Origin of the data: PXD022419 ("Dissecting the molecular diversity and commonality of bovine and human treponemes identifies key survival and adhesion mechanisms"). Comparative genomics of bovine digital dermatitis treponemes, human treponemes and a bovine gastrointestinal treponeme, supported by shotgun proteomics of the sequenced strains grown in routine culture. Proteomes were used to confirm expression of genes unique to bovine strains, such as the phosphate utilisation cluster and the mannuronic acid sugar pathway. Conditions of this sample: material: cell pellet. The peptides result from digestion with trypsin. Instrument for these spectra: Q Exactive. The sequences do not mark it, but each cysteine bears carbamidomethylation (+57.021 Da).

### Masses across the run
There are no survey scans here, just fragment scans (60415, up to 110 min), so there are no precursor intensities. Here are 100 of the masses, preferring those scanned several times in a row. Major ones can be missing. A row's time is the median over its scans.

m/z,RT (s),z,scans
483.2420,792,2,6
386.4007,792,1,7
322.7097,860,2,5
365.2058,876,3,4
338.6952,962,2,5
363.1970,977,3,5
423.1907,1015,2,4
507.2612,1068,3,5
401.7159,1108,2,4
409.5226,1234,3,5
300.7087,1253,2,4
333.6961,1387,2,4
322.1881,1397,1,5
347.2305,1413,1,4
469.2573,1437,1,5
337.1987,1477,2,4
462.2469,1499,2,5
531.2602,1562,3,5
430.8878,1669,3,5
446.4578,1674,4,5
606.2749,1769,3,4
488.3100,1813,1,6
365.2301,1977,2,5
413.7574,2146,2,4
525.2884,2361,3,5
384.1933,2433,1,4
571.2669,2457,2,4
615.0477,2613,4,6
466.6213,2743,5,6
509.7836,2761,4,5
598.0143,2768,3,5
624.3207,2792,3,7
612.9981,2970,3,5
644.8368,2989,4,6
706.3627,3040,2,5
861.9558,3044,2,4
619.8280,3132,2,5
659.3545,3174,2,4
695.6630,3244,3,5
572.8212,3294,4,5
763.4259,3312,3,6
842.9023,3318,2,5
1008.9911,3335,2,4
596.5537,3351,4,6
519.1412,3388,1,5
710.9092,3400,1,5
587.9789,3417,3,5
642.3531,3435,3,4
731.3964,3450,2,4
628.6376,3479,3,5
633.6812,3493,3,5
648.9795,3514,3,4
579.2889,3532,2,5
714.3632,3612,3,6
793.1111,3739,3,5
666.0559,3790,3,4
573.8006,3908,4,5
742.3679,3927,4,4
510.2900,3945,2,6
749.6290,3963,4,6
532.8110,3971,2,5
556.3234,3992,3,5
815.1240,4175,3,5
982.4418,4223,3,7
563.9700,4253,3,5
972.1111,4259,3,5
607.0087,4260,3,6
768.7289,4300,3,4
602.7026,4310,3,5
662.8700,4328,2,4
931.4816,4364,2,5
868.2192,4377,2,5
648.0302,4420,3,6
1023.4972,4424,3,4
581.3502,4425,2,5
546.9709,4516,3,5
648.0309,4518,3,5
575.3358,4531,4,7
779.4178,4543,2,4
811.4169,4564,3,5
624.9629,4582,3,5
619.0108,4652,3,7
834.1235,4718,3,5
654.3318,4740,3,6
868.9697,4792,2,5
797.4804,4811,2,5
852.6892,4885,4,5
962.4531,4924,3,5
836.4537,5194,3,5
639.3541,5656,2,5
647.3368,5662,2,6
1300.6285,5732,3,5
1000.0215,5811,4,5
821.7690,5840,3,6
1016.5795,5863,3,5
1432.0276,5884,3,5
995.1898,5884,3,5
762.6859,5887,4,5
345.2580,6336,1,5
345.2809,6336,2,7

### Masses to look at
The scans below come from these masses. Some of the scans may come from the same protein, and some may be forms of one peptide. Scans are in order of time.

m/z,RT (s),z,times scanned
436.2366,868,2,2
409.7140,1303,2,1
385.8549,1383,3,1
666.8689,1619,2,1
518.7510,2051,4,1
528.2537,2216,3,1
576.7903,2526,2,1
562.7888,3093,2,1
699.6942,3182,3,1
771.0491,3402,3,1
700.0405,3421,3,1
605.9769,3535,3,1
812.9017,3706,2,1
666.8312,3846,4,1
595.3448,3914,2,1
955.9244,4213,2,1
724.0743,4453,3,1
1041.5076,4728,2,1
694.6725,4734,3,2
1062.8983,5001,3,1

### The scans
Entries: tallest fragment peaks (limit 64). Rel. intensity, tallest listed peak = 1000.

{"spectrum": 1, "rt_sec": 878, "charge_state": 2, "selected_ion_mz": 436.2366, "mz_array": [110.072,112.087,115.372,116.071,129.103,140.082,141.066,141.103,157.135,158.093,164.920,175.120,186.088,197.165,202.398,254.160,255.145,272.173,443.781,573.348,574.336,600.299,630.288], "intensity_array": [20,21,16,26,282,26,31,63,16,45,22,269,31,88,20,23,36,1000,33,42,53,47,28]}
Annotation: {"175.120": "y1 +R", "272.173": "y2 +P", "630.288": "y5 +NED", "600.299": "b5", "158.093": "y1-NH3", "254.160": "y2-H2O", "255.145": "y2-NH3", "112.087": "R-NH3 immonium"}
Proposed peptide: KINEDPR 98%
Protein: Ribonuclease Y (rny, A0A0B7GVG2, Treponema phagedenis)

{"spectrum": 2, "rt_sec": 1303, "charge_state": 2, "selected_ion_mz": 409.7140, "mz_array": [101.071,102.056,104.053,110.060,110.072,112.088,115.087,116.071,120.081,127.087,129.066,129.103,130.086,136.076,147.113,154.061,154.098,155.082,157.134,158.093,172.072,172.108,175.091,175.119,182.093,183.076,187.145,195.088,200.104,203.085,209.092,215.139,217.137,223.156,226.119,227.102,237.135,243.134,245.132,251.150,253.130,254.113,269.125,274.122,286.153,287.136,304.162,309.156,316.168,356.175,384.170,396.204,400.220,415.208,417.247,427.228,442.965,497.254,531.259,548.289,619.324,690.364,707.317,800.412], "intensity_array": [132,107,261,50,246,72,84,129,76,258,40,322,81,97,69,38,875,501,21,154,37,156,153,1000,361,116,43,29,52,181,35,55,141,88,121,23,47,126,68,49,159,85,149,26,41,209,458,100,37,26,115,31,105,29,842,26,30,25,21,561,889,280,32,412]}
Annotation: {"175.119": "y1 +R", "304.162": "y2 +E", "417.247": "y3 +I", "548.289": "y4 +M", "619.324": "y5 +A", "690.364": "y6 +A", "200.104": "b2 +QA", "158.093": "y1-NH3", "286.153": "y2-H2O", "287.136": "y2-NH3", "400.220": "y3-NH3", "531.259": "y4-NH3", "182.093": "b2-H2O", "183.076": "b2-NH3", "253.130": "b3-H2O", "254.113": "b3-NH3", "384.170": "b4-H2O", "497.254": "b5-H2O", "101.071": "a1", "172.108": "a2", "175.091": "AM-CO internal", "203.085": "AM internal", "215.139": "IE-CO internal", "217.137": "MI-CO internal", "243.134": "IE internal", "245.132": "MI internal", "274.122": "AAM internal", "316.168": "AMI internal", "102.056": "E immonium", "104.053": "M immonium", "112.088": "R-NH3 immonium"}
Proposed peptide: QAAMIER 99%
Protein: BMP family ABC transporter substrate-binding protein (tpn, A0A0B7GZX0, Treponema phagedenis)

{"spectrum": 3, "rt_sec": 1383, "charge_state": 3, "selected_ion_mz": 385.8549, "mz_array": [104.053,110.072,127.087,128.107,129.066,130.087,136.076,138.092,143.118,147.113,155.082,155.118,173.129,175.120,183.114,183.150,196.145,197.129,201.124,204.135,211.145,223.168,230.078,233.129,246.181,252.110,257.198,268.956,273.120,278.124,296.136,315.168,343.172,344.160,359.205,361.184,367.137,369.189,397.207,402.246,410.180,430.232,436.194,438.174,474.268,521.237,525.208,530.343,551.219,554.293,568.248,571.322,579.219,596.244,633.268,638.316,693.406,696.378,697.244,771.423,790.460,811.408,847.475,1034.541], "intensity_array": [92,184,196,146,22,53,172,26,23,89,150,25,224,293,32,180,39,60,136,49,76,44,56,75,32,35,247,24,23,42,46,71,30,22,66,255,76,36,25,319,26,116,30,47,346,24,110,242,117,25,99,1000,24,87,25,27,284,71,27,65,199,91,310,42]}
Annotation: none made
Proposed peptide: none found
Several fragments fit a peptide of similar m/z: SAHNDAVGPYKGGIR (4+, m/z 386.20): y1 175.120, b3 296.136, y4 402.246, b4 410.180, b5 525.208, y5 530.343, b6 596.244, y6 693.406, y7 790.460, y8 847.475

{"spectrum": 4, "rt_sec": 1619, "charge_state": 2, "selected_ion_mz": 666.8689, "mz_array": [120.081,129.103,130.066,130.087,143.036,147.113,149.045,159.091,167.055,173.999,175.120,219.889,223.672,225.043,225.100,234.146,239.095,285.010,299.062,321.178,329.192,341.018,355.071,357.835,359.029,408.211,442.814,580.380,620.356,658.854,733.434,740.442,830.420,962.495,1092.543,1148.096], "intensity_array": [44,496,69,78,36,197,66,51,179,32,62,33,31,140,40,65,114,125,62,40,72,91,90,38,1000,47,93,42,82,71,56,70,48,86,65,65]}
Annotation: {"175.120": "y1 +R", "329.192": "y3 +PG", "620.356": "y5 +KY", "733.434": "y6 +L", "962.495": "y8 +ND"}
Proposed peptide: KIENDLKYPGR 90%
Protein: Ribonuclease Y (rny, A0A0B7GVG2, Treponema phagedenis)

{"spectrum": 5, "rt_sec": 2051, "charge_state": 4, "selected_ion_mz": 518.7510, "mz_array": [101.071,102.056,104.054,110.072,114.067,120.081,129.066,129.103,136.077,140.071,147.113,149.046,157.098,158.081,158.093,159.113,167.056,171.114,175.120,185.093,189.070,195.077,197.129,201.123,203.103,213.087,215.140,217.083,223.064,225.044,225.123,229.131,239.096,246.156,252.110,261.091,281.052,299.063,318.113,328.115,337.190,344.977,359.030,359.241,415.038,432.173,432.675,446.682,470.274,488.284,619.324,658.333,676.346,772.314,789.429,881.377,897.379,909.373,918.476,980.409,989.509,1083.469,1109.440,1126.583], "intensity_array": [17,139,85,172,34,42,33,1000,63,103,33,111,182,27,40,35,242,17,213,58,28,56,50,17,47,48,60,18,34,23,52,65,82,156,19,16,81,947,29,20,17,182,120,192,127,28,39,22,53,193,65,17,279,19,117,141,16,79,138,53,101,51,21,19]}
Annotation: {"175.120": "y1 +R", "246.156": "y2 +A", "359.241": "y3 +I", "488.284": "y4 +E", "619.324": "y5 +M", "676.346": "y6 +G", "789.429": "y7 +I", "918.476": "y8 +E", "989.509": "y9 +A", "157.098": "b2 +GV", "1083.469": "b10", "158.093": "y1-NH3", "229.131": "y2-NH3", "470.274": "y4-H2O", "658.333": "y6-H2O", "129.103": "a2", "171.114": "IG internal", "189.070": "GM internal", "217.083": "TD internal", "252.110": "NH internal", "261.091": "ME internal", "318.113": "GME internal", "102.056": "E immonium", "104.054": "M immonium", "110.072": "H immonium"}
Proposed peptide: GVETDSDKNHAEIGMEIAR 99%
Protein: Ribonuclease Y (rny, A0A0B7GVG2, Treponema phagedenis)

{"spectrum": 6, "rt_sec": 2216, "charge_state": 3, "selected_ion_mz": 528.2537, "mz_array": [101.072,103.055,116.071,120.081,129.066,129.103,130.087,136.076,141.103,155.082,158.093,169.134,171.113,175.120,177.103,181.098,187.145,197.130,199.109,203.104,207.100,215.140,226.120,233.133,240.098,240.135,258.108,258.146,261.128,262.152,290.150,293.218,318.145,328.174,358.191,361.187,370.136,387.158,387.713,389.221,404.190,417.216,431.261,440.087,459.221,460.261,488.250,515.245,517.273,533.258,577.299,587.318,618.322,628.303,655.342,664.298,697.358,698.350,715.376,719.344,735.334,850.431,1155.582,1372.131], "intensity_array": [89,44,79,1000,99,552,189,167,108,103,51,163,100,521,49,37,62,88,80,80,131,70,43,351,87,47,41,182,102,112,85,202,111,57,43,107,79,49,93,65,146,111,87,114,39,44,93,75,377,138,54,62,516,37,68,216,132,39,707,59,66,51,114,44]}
Annotation: {"533.258": "y4", "664.298": "y5 +M", "735.334": "y6 +A", "226.120": "b3 +APG", "488.250": "b5 +YV", "587.318": "b6 +V", "129.103": "y1-H2O", "130.087": "y1-NH3", "258.146": "y2-H2O", "515.245": "y4-H2O", "141.103": "a2", "101.072": "Q immonium", "136.076": "Y immonium"}
Proposed peptide: APGYVVSSSAMEQEK 90%
Protein: BMP family ABC transporter substrate-binding protein (tpn, A0A0B7GZX0, Treponema phagedenis)

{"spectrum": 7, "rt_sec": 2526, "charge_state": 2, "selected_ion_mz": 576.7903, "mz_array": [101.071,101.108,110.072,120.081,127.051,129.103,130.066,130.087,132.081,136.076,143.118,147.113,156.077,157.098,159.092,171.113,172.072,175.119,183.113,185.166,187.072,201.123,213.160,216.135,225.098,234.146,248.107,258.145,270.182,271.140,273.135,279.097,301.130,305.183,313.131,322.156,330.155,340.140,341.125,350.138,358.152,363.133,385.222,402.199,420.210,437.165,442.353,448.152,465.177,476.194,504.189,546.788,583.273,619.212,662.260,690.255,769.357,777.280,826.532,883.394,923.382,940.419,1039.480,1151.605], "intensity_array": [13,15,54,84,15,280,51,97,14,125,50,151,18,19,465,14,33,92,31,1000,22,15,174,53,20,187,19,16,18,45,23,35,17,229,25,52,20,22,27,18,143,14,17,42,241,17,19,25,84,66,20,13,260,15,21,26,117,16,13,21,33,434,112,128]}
Annotation: {"147.113": "y1 +K", "234.146": "y2 +S", "305.183": "y3 +A", "420.210": "y4 +D", "583.273": "y5 +Y", "769.357": "y6 +W", "883.394": "y7 +N", "940.419": "y8 +G", "1039.480": "y9 +V", "213.160": "b2 +IV", "270.182": "b3 +G", "129.103": "y1-H2O", "130.087": "y1-NH3", "216.135": "y2-H2O", "402.199": "y4-H2O", "185.166": "a2", "157.098": "VG internal", "172.072": "GN internal", "187.072": "DA internal", "271.140": "VGN internal", "273.135": "NW-CO internal", "279.097": "YD internal", "301.130": "NW internal", "350.138": "YDA internal", "358.152": "GNW internal", "437.165": "YDAS internal", "465.177": "WYD internal", "101.108": "K immonium", "136.076": "Y immonium", "159.092": "W immonium"}
Proposed peptide: IVGNWYDASK 99%
Protein: BMP family ABC transporter substrate-binding protein (tpn, A0A0B7GZX0, Treponema phagedenis)

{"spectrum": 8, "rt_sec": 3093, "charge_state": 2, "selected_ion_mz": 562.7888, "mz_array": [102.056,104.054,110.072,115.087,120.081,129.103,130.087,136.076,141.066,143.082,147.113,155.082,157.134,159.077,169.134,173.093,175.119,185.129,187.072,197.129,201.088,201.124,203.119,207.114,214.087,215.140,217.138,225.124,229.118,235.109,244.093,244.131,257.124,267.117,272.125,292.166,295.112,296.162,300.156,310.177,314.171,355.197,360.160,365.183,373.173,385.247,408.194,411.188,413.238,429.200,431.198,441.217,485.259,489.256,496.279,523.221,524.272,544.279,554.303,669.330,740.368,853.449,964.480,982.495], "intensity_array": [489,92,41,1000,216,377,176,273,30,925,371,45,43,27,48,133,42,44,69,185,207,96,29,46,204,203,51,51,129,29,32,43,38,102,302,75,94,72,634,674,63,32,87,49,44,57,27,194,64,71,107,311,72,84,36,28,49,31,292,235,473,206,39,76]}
Annotation: {"147.113": "y1 +K", "310.177": "y2 +Y", "441.217": "y3 +M", "554.303": "y4 +L", "669.330": "y5 +D", "740.368": "y6 +A", "853.449": "y7 +L", "982.495": "y8 +E", "143.082": "b2 +AA", "272.125": "b3 +E", "129.103": "y1-H2O", "130.087": "y1-NH3", "292.166": "y2-H2O", "964.480": "y8-H2O", "115.087": "a2", "244.131": "a3", "157.134": "LA-CO internal", "159.077": "AD-CO internal", "173.093": "AE-CO internal", "185.129": "LA internal", "187.072": "AD internal", "201.088": "AE internal", "201.124": "DL-CO internal", "229.118": "DL internal", "267.117": "MY-CO internal", "295.112": "MY internal", "296.162": "AEL-H2O internal", "300.156": "LAD internal", "314.171": "AEL internal", "360.160": "DLM internal", "408.194": "LMY internal", "413.238": "LADL internal", "429.200": "ELAD internal", "431.198": "ADLM internal", "523.221": "DLMY internal", "102.056": "E immonium", "104.054": "M immonium", "136.076": "Y immonium"}
Proposed peptide: AAELADLMYK 99%
Protein: BMP family ABC transporter substrate-binding protein (tpn, A0A0B7GZX0, Treponema phagedenis)

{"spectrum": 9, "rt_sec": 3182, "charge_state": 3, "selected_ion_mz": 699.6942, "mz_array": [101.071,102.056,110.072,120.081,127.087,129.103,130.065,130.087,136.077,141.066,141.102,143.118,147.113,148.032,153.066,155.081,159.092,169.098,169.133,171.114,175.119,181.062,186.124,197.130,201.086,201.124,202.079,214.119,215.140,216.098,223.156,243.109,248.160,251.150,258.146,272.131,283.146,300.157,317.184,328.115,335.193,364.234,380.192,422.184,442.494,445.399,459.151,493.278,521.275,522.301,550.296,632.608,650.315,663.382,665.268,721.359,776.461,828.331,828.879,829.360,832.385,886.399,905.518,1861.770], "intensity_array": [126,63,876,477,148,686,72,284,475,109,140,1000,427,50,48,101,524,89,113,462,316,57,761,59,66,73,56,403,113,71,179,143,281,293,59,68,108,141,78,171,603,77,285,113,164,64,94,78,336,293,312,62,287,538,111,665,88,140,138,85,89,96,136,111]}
Annotation: {"147.113": "y1 +K", "248.160": "y2 +T", "335.193": "y3 +S", "521.275": "y4 +W", "650.315": "y5 +E", "721.359": "y6 +A", "171.114": "b2 +AV", "300.157": "b3 +E", "550.296": "b5 +LH", "663.382": "b6 +I", "776.461": "b7 +L", "905.518": "b8 +E", "129.103": "y1-H2O", "130.087": "y1-NH3", "317.184": "y3-H2O", "159.092": "y3-H2O++", "832.385": "y7-NH3", "143.118": "a2", "522.301": "a5", "201.086": "EA internal", "216.098": "TN internal", "223.156": "LH-CO internal", "243.109": "NQ internal", "251.150": "LH internal", "364.234": "LHI internal", "380.192": "ELH internal", "493.278": "ELHI internal", "101.071": "Q immonium", "102.056": "E immonium", "110.072": "H immonium"}
Proposed peptide: AVELHILEAGTNQAEWSTK 99%
Protein: BMP family ABC transporter substrate-binding protein (tpn, A0A0B7GZX0, Treponema phagedenis)

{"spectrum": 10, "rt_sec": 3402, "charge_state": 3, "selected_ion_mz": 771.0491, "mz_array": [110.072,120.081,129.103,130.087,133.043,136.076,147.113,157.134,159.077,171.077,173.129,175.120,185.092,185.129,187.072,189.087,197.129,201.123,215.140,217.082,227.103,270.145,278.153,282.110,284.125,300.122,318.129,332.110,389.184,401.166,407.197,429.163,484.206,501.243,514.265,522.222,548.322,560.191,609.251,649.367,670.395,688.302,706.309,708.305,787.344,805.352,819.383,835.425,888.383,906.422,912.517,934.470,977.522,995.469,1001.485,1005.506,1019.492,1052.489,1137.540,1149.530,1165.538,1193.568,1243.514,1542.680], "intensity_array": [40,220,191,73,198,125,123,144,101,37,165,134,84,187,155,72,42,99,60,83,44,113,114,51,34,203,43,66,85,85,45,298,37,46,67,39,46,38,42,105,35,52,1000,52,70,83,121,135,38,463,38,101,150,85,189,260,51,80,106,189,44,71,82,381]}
Annotation: {"147.113": "y1 +K", "278.153": "y2 +M", "407.197": "y3 +E", "522.222": "y4 +D", "609.251": "y5 +S", "706.309": "y6 +P", "819.383": "y7 +L", "906.422": "y8 +S", "1005.506": "y9 +V", "1193.568": "y11 +ST", "185.129": "b2 +LA", "805.352": "b8", "1019.492": "b10 +IT", "129.103": "y1-H2O", "130.087": "y1-NH3", "389.184": "y3-H2O", "688.302": "y6-H2O", "787.344": "b8-H2O", "1001.485": "b10-H2O", "157.134": "a2", "171.077": "TS-H2O internal", "173.129": "TV-CO internal", "185.092": "PS internal", "189.087": "TS internal", "197.129": "IT-H2O internal", "201.123": "TV internal", "215.140": "IT internal", "217.082": "TD internal", "318.129": "TDT internal", "332.110": "SDE internal", "429.163": "PSDE internal"}
Proposed peptide: LATDTTSDITVSTVSLPSDEMK 99%
Protein: Ribonuclease Y (rny, A0A0B7GVG2, Treponema phagedenis)
Another precursor seems to contribute: RPLFEFSGACPGCGETPYIR (3+, m/z 772.03): y1 175.120, y4 548.322, y5 649.367, y7 835.425, y9 1052.489, y10 1149.530, b10 1165.538

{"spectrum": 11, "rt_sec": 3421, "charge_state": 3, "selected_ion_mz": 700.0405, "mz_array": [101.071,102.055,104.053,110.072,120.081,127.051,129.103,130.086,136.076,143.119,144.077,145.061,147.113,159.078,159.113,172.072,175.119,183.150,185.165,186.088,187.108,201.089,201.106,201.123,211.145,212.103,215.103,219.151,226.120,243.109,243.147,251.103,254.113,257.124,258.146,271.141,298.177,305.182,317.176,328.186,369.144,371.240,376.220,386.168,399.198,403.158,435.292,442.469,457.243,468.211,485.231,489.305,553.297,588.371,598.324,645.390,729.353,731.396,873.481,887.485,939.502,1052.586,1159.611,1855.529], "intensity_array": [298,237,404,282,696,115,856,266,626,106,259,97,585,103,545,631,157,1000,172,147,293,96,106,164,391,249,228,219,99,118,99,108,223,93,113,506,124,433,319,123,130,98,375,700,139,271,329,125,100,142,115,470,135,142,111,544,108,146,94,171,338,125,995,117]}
Annotation: {"147.113": "y1 +K", "305.182": "y3 +SA", "376.220": "y4 +A", "489.305": "y5 +I", "588.371": "y6 +V", "645.390": "y7 +G", "1159.611": "y13", "172.072": "b2 +NG", "271.141": "b3 +V", "386.168": "b4 +D", "485.231": "b5 +V", "598.324": "b6 +I", "729.353": "b7 +M", "939.502": "b9 +PI", "129.103": "y1-H2O", "130.086": "y1-NH3", "201.123": "y2-NH3", "254.113": "b3-NH3", "369.144": "b4-NH3", "468.211": "b5-NH3", "144.077": "a2", "243.147": "a3", "457.243": "a5", "127.051": "SG-H2O internal", "145.061": "SG internal", "159.078": "AS internal", "183.150": "PI-CO internal", "186.088": "AN internal", "187.108": "VD-CO internal", "211.145": "PI internal", "215.103": "VD internal", "243.109": "NQ internal", "258.146": "ISG internal", "298.177": "PIS internal", "328.186": "DVI internal", "399.198": "NQGV internal", "101.071": "Q immonium", "104.053": "M immonium"}
Proposed peptide: NGVDVIMPISGGANQGVIASAK 99%
Protein: BMP family ABC transporter substrate-binding protein (tpn, A0A0B7GZX0, Treponema phagedenis)

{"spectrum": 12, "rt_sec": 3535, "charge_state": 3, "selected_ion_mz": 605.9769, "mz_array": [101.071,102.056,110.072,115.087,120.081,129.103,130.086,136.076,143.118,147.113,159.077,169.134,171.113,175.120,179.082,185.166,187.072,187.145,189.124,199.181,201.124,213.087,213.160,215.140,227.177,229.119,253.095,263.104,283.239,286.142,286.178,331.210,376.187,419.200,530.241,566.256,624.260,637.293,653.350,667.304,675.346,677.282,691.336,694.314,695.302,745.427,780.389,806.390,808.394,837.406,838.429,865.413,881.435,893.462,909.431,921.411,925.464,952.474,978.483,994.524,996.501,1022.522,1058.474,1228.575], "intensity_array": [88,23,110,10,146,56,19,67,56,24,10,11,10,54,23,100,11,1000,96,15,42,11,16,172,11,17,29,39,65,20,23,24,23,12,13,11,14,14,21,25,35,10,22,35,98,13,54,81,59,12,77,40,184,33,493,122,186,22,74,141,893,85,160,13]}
Annotation: {"175.120": "y1 +R", "331.210": "y3 +GV", "675.346": "y6 +SQE", "806.390": "y7 +M", "921.411": "y8 +D", "1058.474": "y9 +H", "1228.575": "y11 +GI", "213.160": "b2 +VL", "185.166": "a2", "101.071": "Q immonium", "102.056": "E immonium", "110.072": "H immonium", "120.081": "F immonium"}
Proposed peptide: VLFDLGIHDMSQEGVR 99%
Protein: Ribonuclease Y (rny, A0A0B7GVG2, Treponema phagedenis)

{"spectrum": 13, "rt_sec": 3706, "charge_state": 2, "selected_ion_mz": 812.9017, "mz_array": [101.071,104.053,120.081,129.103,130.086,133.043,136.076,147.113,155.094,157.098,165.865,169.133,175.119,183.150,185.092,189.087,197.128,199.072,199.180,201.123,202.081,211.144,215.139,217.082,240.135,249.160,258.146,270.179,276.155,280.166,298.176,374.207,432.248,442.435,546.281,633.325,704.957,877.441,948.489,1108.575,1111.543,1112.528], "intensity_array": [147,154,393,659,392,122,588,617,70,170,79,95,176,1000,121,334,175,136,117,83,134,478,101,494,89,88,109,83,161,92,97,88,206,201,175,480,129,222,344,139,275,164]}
Annotation: {"147.113": "y1 +K", "276.155": "y2 +E", "432.248": "y4 +GV", "546.281": "y5 +N", "633.325": "y6 +S", "877.441": "y8 +ML", "948.489": "y9 +A", "1111.543": "y10 +Y", "217.082": "b2 +SE", "129.103": "y1-H2O", "130.086": "y1-NH3", "258.146": "y2-H2O", "199.072": "b2-H2O", "189.087": "a2", "157.098": "GV internal", "183.150": "PI-CO internal", "185.092": "SP internal", "201.123": "LS internal", "202.081": "SN internal", "211.144": "PI internal", "280.166": "SPI-H2O internal", "298.176": "SPI internal", "374.207": "PIY internal", "104.053": "M immonium", "136.076": "Y immonium"}
Proposed peptide: SESPIYAMLSNGVEK 99%
Protein: BMP family ABC transporter substrate-binding protein (tpn, A0A0B7GZX0, Treponema phagedenis)

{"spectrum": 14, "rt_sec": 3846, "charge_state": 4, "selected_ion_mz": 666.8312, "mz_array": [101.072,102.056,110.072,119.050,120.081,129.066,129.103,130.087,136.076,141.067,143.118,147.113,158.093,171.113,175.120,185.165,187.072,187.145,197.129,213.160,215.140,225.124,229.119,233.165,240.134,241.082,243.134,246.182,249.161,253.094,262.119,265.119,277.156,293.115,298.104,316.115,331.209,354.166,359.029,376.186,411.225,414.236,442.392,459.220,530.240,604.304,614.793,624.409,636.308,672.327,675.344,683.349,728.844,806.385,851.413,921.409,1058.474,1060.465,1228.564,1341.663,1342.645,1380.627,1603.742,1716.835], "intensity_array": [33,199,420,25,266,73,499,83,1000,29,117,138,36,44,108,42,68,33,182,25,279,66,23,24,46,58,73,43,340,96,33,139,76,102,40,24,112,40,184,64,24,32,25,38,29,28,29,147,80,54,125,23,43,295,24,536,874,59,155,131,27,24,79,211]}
Against scan 12, this peptide measures about 848.39 Da heavier. Shared peaks include that scan's y1, y3, y6, y7, y8, y9 and y11.
Annotation: {"175.120": "y1 +R", "331.209": "y3 +GV", "675.344": "y6 +SQE", "806.385": "y7 +M", "921.409": "y8 +D", "1058.474": "y9 +H", "1228.564": "y11 +GI", "614.793": "y11++", "1341.663": "y12 +L", "728.844": "y13++ +D", "1603.742": "y14 +F", "1716.835": "y15 +L", "277.156": "b2 +IY", "158.093": "y1-NH3", "249.161": "a2", "143.118": "LG-CO internal", "171.113": "LG internal", "185.165": "VL-CO internal", "187.072": "EG internal", "213.160": "VL internal", "229.119": "DL internal", "253.094": "HD internal", "265.119": "YE-CO internal", "293.115": "YE internal", "298.104": "EEG-H2O internal", "316.115": "EEG internal", "376.186": "LFD internal", "414.236": "GEKV internal", "101.072": "Q immonium", "102.056": "E immonium", "110.072": "H immonium", "120.081": "F immonium", "136.076": "Y immonium"}
Proposed peptide: IYEEGEKVLFDLGIHDMSQEGVR 99%
Protein: Ribonuclease Y (rny, A0A0B7GVG2, Treponema phagedenis)

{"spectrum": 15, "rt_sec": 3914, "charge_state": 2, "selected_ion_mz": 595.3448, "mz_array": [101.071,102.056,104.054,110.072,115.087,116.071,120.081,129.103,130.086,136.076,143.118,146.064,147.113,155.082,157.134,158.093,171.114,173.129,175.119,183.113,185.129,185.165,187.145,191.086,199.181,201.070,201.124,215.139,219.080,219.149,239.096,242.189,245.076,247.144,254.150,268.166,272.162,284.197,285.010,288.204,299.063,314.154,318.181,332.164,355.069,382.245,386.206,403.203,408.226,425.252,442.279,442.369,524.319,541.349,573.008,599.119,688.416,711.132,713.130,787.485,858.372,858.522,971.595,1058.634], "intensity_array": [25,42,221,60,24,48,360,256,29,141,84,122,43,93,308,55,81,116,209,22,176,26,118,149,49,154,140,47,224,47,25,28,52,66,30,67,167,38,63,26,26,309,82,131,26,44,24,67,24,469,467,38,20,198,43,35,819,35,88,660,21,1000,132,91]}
Annotation: {"175.119": "y1 +R", "288.204": "y2 +I", "442.279": "y4 +PG", "541.349": "y5 +V", "688.416": "y6 +F", "787.485": "y7 +V", "858.522": "y8 +A", "1058.634": "y10 +SI", "219.080": "b2 +MS", "332.164": "b3 +I", "403.203": "b4 +A", "158.093": "y1-NH3", "425.252": "y4-NH3", "524.319": "y5-NH3", "201.070": "b2-H2O", "314.154": "b3-H2O", "191.086": "a2", "143.118": "AV-CO internal", "155.082": "PG internal", "157.134": "IA-CO internal", "171.114": "AV internal", "173.129": "SI-CO internal", "183.113": "SI-H2O internal", "185.129": "IA internal", "201.124": "SI internal", "219.149": "VF-CO internal", "247.144": "VF internal", "254.150": "VPG internal", "268.166": "PGI internal", "272.162": "SIA internal", "284.197": "IAV internal", "318.181": "AVF internal", "104.054": "M immonium", "120.081": "F immonium"}
Proposed peptide: MSIAVFVPGIR 99%
Protein: BMP family ABC transporter substrate-binding protein (tpn, A0A0B7GZX0, Treponema phagedenis)

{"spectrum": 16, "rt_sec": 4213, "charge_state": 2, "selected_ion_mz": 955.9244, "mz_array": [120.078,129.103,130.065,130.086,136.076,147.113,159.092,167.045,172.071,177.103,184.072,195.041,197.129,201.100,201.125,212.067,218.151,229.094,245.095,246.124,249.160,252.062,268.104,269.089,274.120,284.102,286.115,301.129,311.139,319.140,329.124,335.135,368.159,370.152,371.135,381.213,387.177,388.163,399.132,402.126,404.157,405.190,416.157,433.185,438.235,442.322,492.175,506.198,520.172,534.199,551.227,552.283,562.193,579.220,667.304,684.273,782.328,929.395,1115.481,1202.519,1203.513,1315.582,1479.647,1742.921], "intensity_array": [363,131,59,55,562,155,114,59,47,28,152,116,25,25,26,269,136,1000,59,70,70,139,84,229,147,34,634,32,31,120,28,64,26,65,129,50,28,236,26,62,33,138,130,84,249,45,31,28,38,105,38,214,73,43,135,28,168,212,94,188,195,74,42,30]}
Annotation: {"147.113": "y1 +K", "218.151": "y2 +A", "381.213": "y3 +Y", "438.235": "y4 +G", "552.283": "y5 +N", "667.304": "y6 +D", "782.328": "y7 +D", "929.395": "y8 +F", "1115.481": "y9 +W", "1202.519": "y10 +S", "1315.582": "y11 +I", "229.094": "b2 +NN", "286.115": "b3 +G", "433.185": "b4 +F", "129.103": "y1-H2O", "130.086": "y1-NH3", "201.125": "y2-NH3", "212.067": "b2-NH3", "268.104": "b3-H2O", "269.089": "b3-NH3", "416.157": "b4-NH3", "579.220": "b5-NH3", "201.100": "a2", "405.190": "a4", "172.071": "NG internal", "246.124": "SW-CO internal", "274.120": "SW internal", "311.139": "FY internal", "319.140": "NGF internal", "335.135": "NGY internal", "368.159": "GFY internal", "402.126": "DDNG internal", "492.175": "FDDN internal", "136.076": "Y immonium", "159.092": "W immonium", "1203.513": "y10 13C"}
Proposed peptide: NNGFYISWFDDNGYAK 99%
Protein: BMP family ABC transporter substrate-binding protein (tpn, A0A0B7GZX0, Treponema phagedenis)

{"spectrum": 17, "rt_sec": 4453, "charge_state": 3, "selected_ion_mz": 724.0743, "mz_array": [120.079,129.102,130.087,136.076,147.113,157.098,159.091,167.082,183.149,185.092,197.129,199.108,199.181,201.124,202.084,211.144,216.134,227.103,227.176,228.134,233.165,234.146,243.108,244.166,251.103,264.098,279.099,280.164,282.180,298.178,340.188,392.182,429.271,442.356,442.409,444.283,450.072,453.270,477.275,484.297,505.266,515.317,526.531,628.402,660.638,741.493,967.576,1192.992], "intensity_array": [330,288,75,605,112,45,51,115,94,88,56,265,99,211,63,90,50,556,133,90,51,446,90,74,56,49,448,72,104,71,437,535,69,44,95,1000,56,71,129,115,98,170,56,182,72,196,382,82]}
Annotation: {"147.113": "y1 +K", "234.146": "y2 +S", "444.283": "y4 +PI", "515.317": "y5 +A", "628.402": "y6 +I", "741.493": "y7 +I", "967.576": "y9 +PE", "484.297": "y9++", "279.099": "b2 +YD", "392.182": "b3 +L", "505.266": "b4 +I", "129.102": "y1-H2O", "130.087": "y1-NH3", "216.134": "y2-H2O", "251.103": "a2", "477.275": "a4", "157.098": "PS-CO internal", "167.082": "PS-H2O internal", "183.149": "LP-CO internal", "185.092": "PS internal", "199.108": "PE-CO internal", "199.181": "LI-CO internal", "201.124": "IS internal", "202.084": "SN internal", "211.144": "LP internal", "227.103": "PE internal", "227.176": "LI internal", "280.164": "PSL-H2O internal", "282.180": "IAP internal", "298.178": "PSL internal", "340.188": "LPE internal", "453.270": "LPEI internal", "136.076": "Y immonium"}
Proposed peptide: YDLIISSNPSLPEIIAPISK 99%
Protein: BMP family ABC transporter substrate-binding protein (tpn, A0A0B7GZX0, Treponema phagedenis)

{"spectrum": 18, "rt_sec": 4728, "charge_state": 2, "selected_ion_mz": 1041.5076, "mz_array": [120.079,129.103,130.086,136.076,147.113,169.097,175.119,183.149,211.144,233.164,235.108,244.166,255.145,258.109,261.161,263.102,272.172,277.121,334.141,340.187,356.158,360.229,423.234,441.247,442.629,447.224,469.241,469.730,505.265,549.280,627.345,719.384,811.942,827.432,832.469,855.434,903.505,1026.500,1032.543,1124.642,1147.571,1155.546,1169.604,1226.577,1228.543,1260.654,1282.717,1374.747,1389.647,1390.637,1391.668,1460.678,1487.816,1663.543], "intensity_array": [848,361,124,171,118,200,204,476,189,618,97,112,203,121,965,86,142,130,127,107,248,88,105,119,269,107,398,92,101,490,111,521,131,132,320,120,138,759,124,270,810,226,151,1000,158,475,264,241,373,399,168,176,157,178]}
Annotation: {"175.119": "y1 +R", "423.234": "y3 +TF", "855.434": "y7", "1026.500": "y9 +GN", "1155.546": "y10 +E", "1226.577": "y11 +A", "1389.647": "y12 +Y", "1460.678": "y13 +A", "261.161": "b2 +FL", "360.229": "b3 +V", "233.164": "a2", "258.109": "AEG internal", "334.141": "FDA internal", "447.224": "MLTT internal", "120.079": "F immonium", "136.076": "Y immonium"}
Proposed peptide: FLVFDAYAEGNSMLTTFR 99%
Protein: BMP family ABC transporter substrate-binding protein (tpn, A0A0B7GZX0, Treponema phagedenis)

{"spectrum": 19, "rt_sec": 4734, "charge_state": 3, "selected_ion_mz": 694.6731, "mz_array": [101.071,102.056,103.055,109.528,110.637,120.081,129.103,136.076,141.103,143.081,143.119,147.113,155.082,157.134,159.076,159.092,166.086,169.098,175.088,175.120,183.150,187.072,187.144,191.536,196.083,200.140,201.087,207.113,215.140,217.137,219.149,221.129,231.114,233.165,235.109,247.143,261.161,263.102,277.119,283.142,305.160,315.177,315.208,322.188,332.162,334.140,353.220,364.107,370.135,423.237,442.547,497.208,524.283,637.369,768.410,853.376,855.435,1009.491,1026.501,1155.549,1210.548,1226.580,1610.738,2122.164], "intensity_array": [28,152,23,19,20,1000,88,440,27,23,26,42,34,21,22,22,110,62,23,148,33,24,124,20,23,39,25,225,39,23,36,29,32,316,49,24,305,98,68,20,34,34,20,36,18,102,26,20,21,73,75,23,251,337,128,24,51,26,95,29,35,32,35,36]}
Same neutral mass as scan 18, in a different charge state and at about the same time. Shared peaks include scan 18's b2, y1, y3, y7, y9, y10 and y11.
Annotation: {"175.120": "y1 +R", "322.188": "y2 +F", "423.237": "y3 +T", "524.283": "y4 +T", "637.369": "y5 +L", "768.410": "y6 +M", "855.435": "y7 +S", "1026.501": "y9 +GN", "1155.549": "y10 +E", "1226.580": "y11 +A", "261.161": "b2 +FL", "305.160": "y2-NH3", "1009.491": "y9-NH3", "853.376": "y15-NH3++", "1210.548": "b11-NH3", "233.165": "a2", "159.076": "DA-CO internal", "187.072": "DA internal", "187.144": "LT-CO internal", "201.087": "AE internal", "207.113": "AY-CO internal", "215.140": "LT internal", "219.149": "VF-CO internal", "235.109": "AY internal", "247.143": "VF internal", "263.102": "FD internal", "332.162": "SML internal", "334.140": "FDA internal", "497.208": "FDAY internal", "102.056": "E immonium", "120.081": "F immonium", "136.076": "Y immonium"}
Proposed peptide: FLVFDAYAEGNSMLTTFR 99%
Protein: BMP family ABC transporter substrate-binding protein (tpn, A0A0B7GZX0, Treponema phagedenis)

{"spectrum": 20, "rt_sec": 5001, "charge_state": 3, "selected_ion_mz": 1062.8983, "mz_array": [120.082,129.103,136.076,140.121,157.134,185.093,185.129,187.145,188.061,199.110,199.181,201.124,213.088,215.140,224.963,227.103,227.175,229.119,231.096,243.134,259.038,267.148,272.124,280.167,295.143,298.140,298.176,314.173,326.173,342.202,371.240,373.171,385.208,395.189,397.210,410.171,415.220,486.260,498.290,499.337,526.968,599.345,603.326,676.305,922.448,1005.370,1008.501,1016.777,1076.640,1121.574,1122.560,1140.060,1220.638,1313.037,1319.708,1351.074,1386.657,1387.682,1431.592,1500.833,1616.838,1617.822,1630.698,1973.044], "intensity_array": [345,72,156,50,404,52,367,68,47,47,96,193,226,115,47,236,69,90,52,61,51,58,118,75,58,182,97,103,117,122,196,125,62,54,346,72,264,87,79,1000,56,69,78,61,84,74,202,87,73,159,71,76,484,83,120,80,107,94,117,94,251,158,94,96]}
Annotation: {"499.337": "y4", "1008.501": "y8", "1121.574": "y9 +I", "1220.638": "y10 +V", "1319.708": "y11 +V", "1616.838": "y14 +PEA", "185.129": "b2 +AL", "314.173": "b3 +E", "415.220": "b4 +T", "129.103": "y1-H2O", "397.210": "b4-H2O", "157.134": "a2", "185.093": "DP-CO internal", "187.145": "TL-CO internal", "199.110": "TP internal", "199.181": "II-CO internal", "201.124": "IS internal", "213.088": "DP internal", "215.140": "TL internal", "227.103": "PE internal", "227.175": "II internal", "229.119": "DI internal", "231.096": "ET internal", "243.134": "LE internal", "272.124": "GVD internal", "298.140": "PEA internal", "342.202": "DII internal", "373.171": "TGVD internal", "385.208": "GVDI internal", "120.082": "F immonium"}
Proposed peptide: ALETLTGVDIIIDDTPEAVVISCFDPVRK 90%
Protein: Ribonuclease Y (rny, A0A0B7GVG2, Treponema phagedenis)

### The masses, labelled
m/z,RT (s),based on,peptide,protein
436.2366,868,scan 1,KINEDPR,rny
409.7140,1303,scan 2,QAAMIER,tpn
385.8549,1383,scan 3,no label,-
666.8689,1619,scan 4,KIENDLKYPGR,rny
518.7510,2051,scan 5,GVETDSDKNHAEIGMEIAR,rny
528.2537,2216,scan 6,APGYVVSSSAMEQEK,tpn
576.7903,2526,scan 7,IVGNWYDASK,tpn
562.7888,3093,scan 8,AAELADLMYK,tpn
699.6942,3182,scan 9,AVELHILEAGTNQAEWSTK,tpn
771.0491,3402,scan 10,LATDTTSDITVSTVSLPSDEMK,rny
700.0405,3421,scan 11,NGVDVIMPISGGANQGVIASAK,tpn
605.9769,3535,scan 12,VLFDLGIHDMSQEGVR,rny
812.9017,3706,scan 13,SESPIYAMLSNGVEK,tpn
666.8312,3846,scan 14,IYEEGEKVLFDLGIHDMSQEGVR,rny
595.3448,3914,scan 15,MSIAVFVPGIR,tpn
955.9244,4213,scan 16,NNGFYISWFDDNGYAK,tpn
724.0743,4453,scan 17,YDLIISSNPSLPEIIAPISK,tpn
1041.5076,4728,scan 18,FLVFDAYAEGNSMLTTFR,tpn
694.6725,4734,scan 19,FLVFDAYAEGNSMLTTFR,tpn
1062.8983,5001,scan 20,ALETLTGVDIIIDDTPEAVVISCFDPVRK,rny

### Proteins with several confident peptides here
- Scans 1, 4, 5, 10, 12, 14 and 20: 7 peptides of Ribonuclease Y (rny, A0A0B7GVG2, Treponema phagedenis). These scans cover residues 192-213, 226-254, 290-312, 364-389 and 485-495 of its 511 residues.
- Scans 2, 6, 7, 8, 9, 11, 13, 15, 16, 17, 18 and 19: 11 peptides of BMP family ABC transporter substrate-binding protein (tpn, A0A0B7GZX0, Treponema phagedenis). These scans cover residues 29-54, 64-82, 92-111, 118-135, 202-274 and 324-330 of its 343 residues.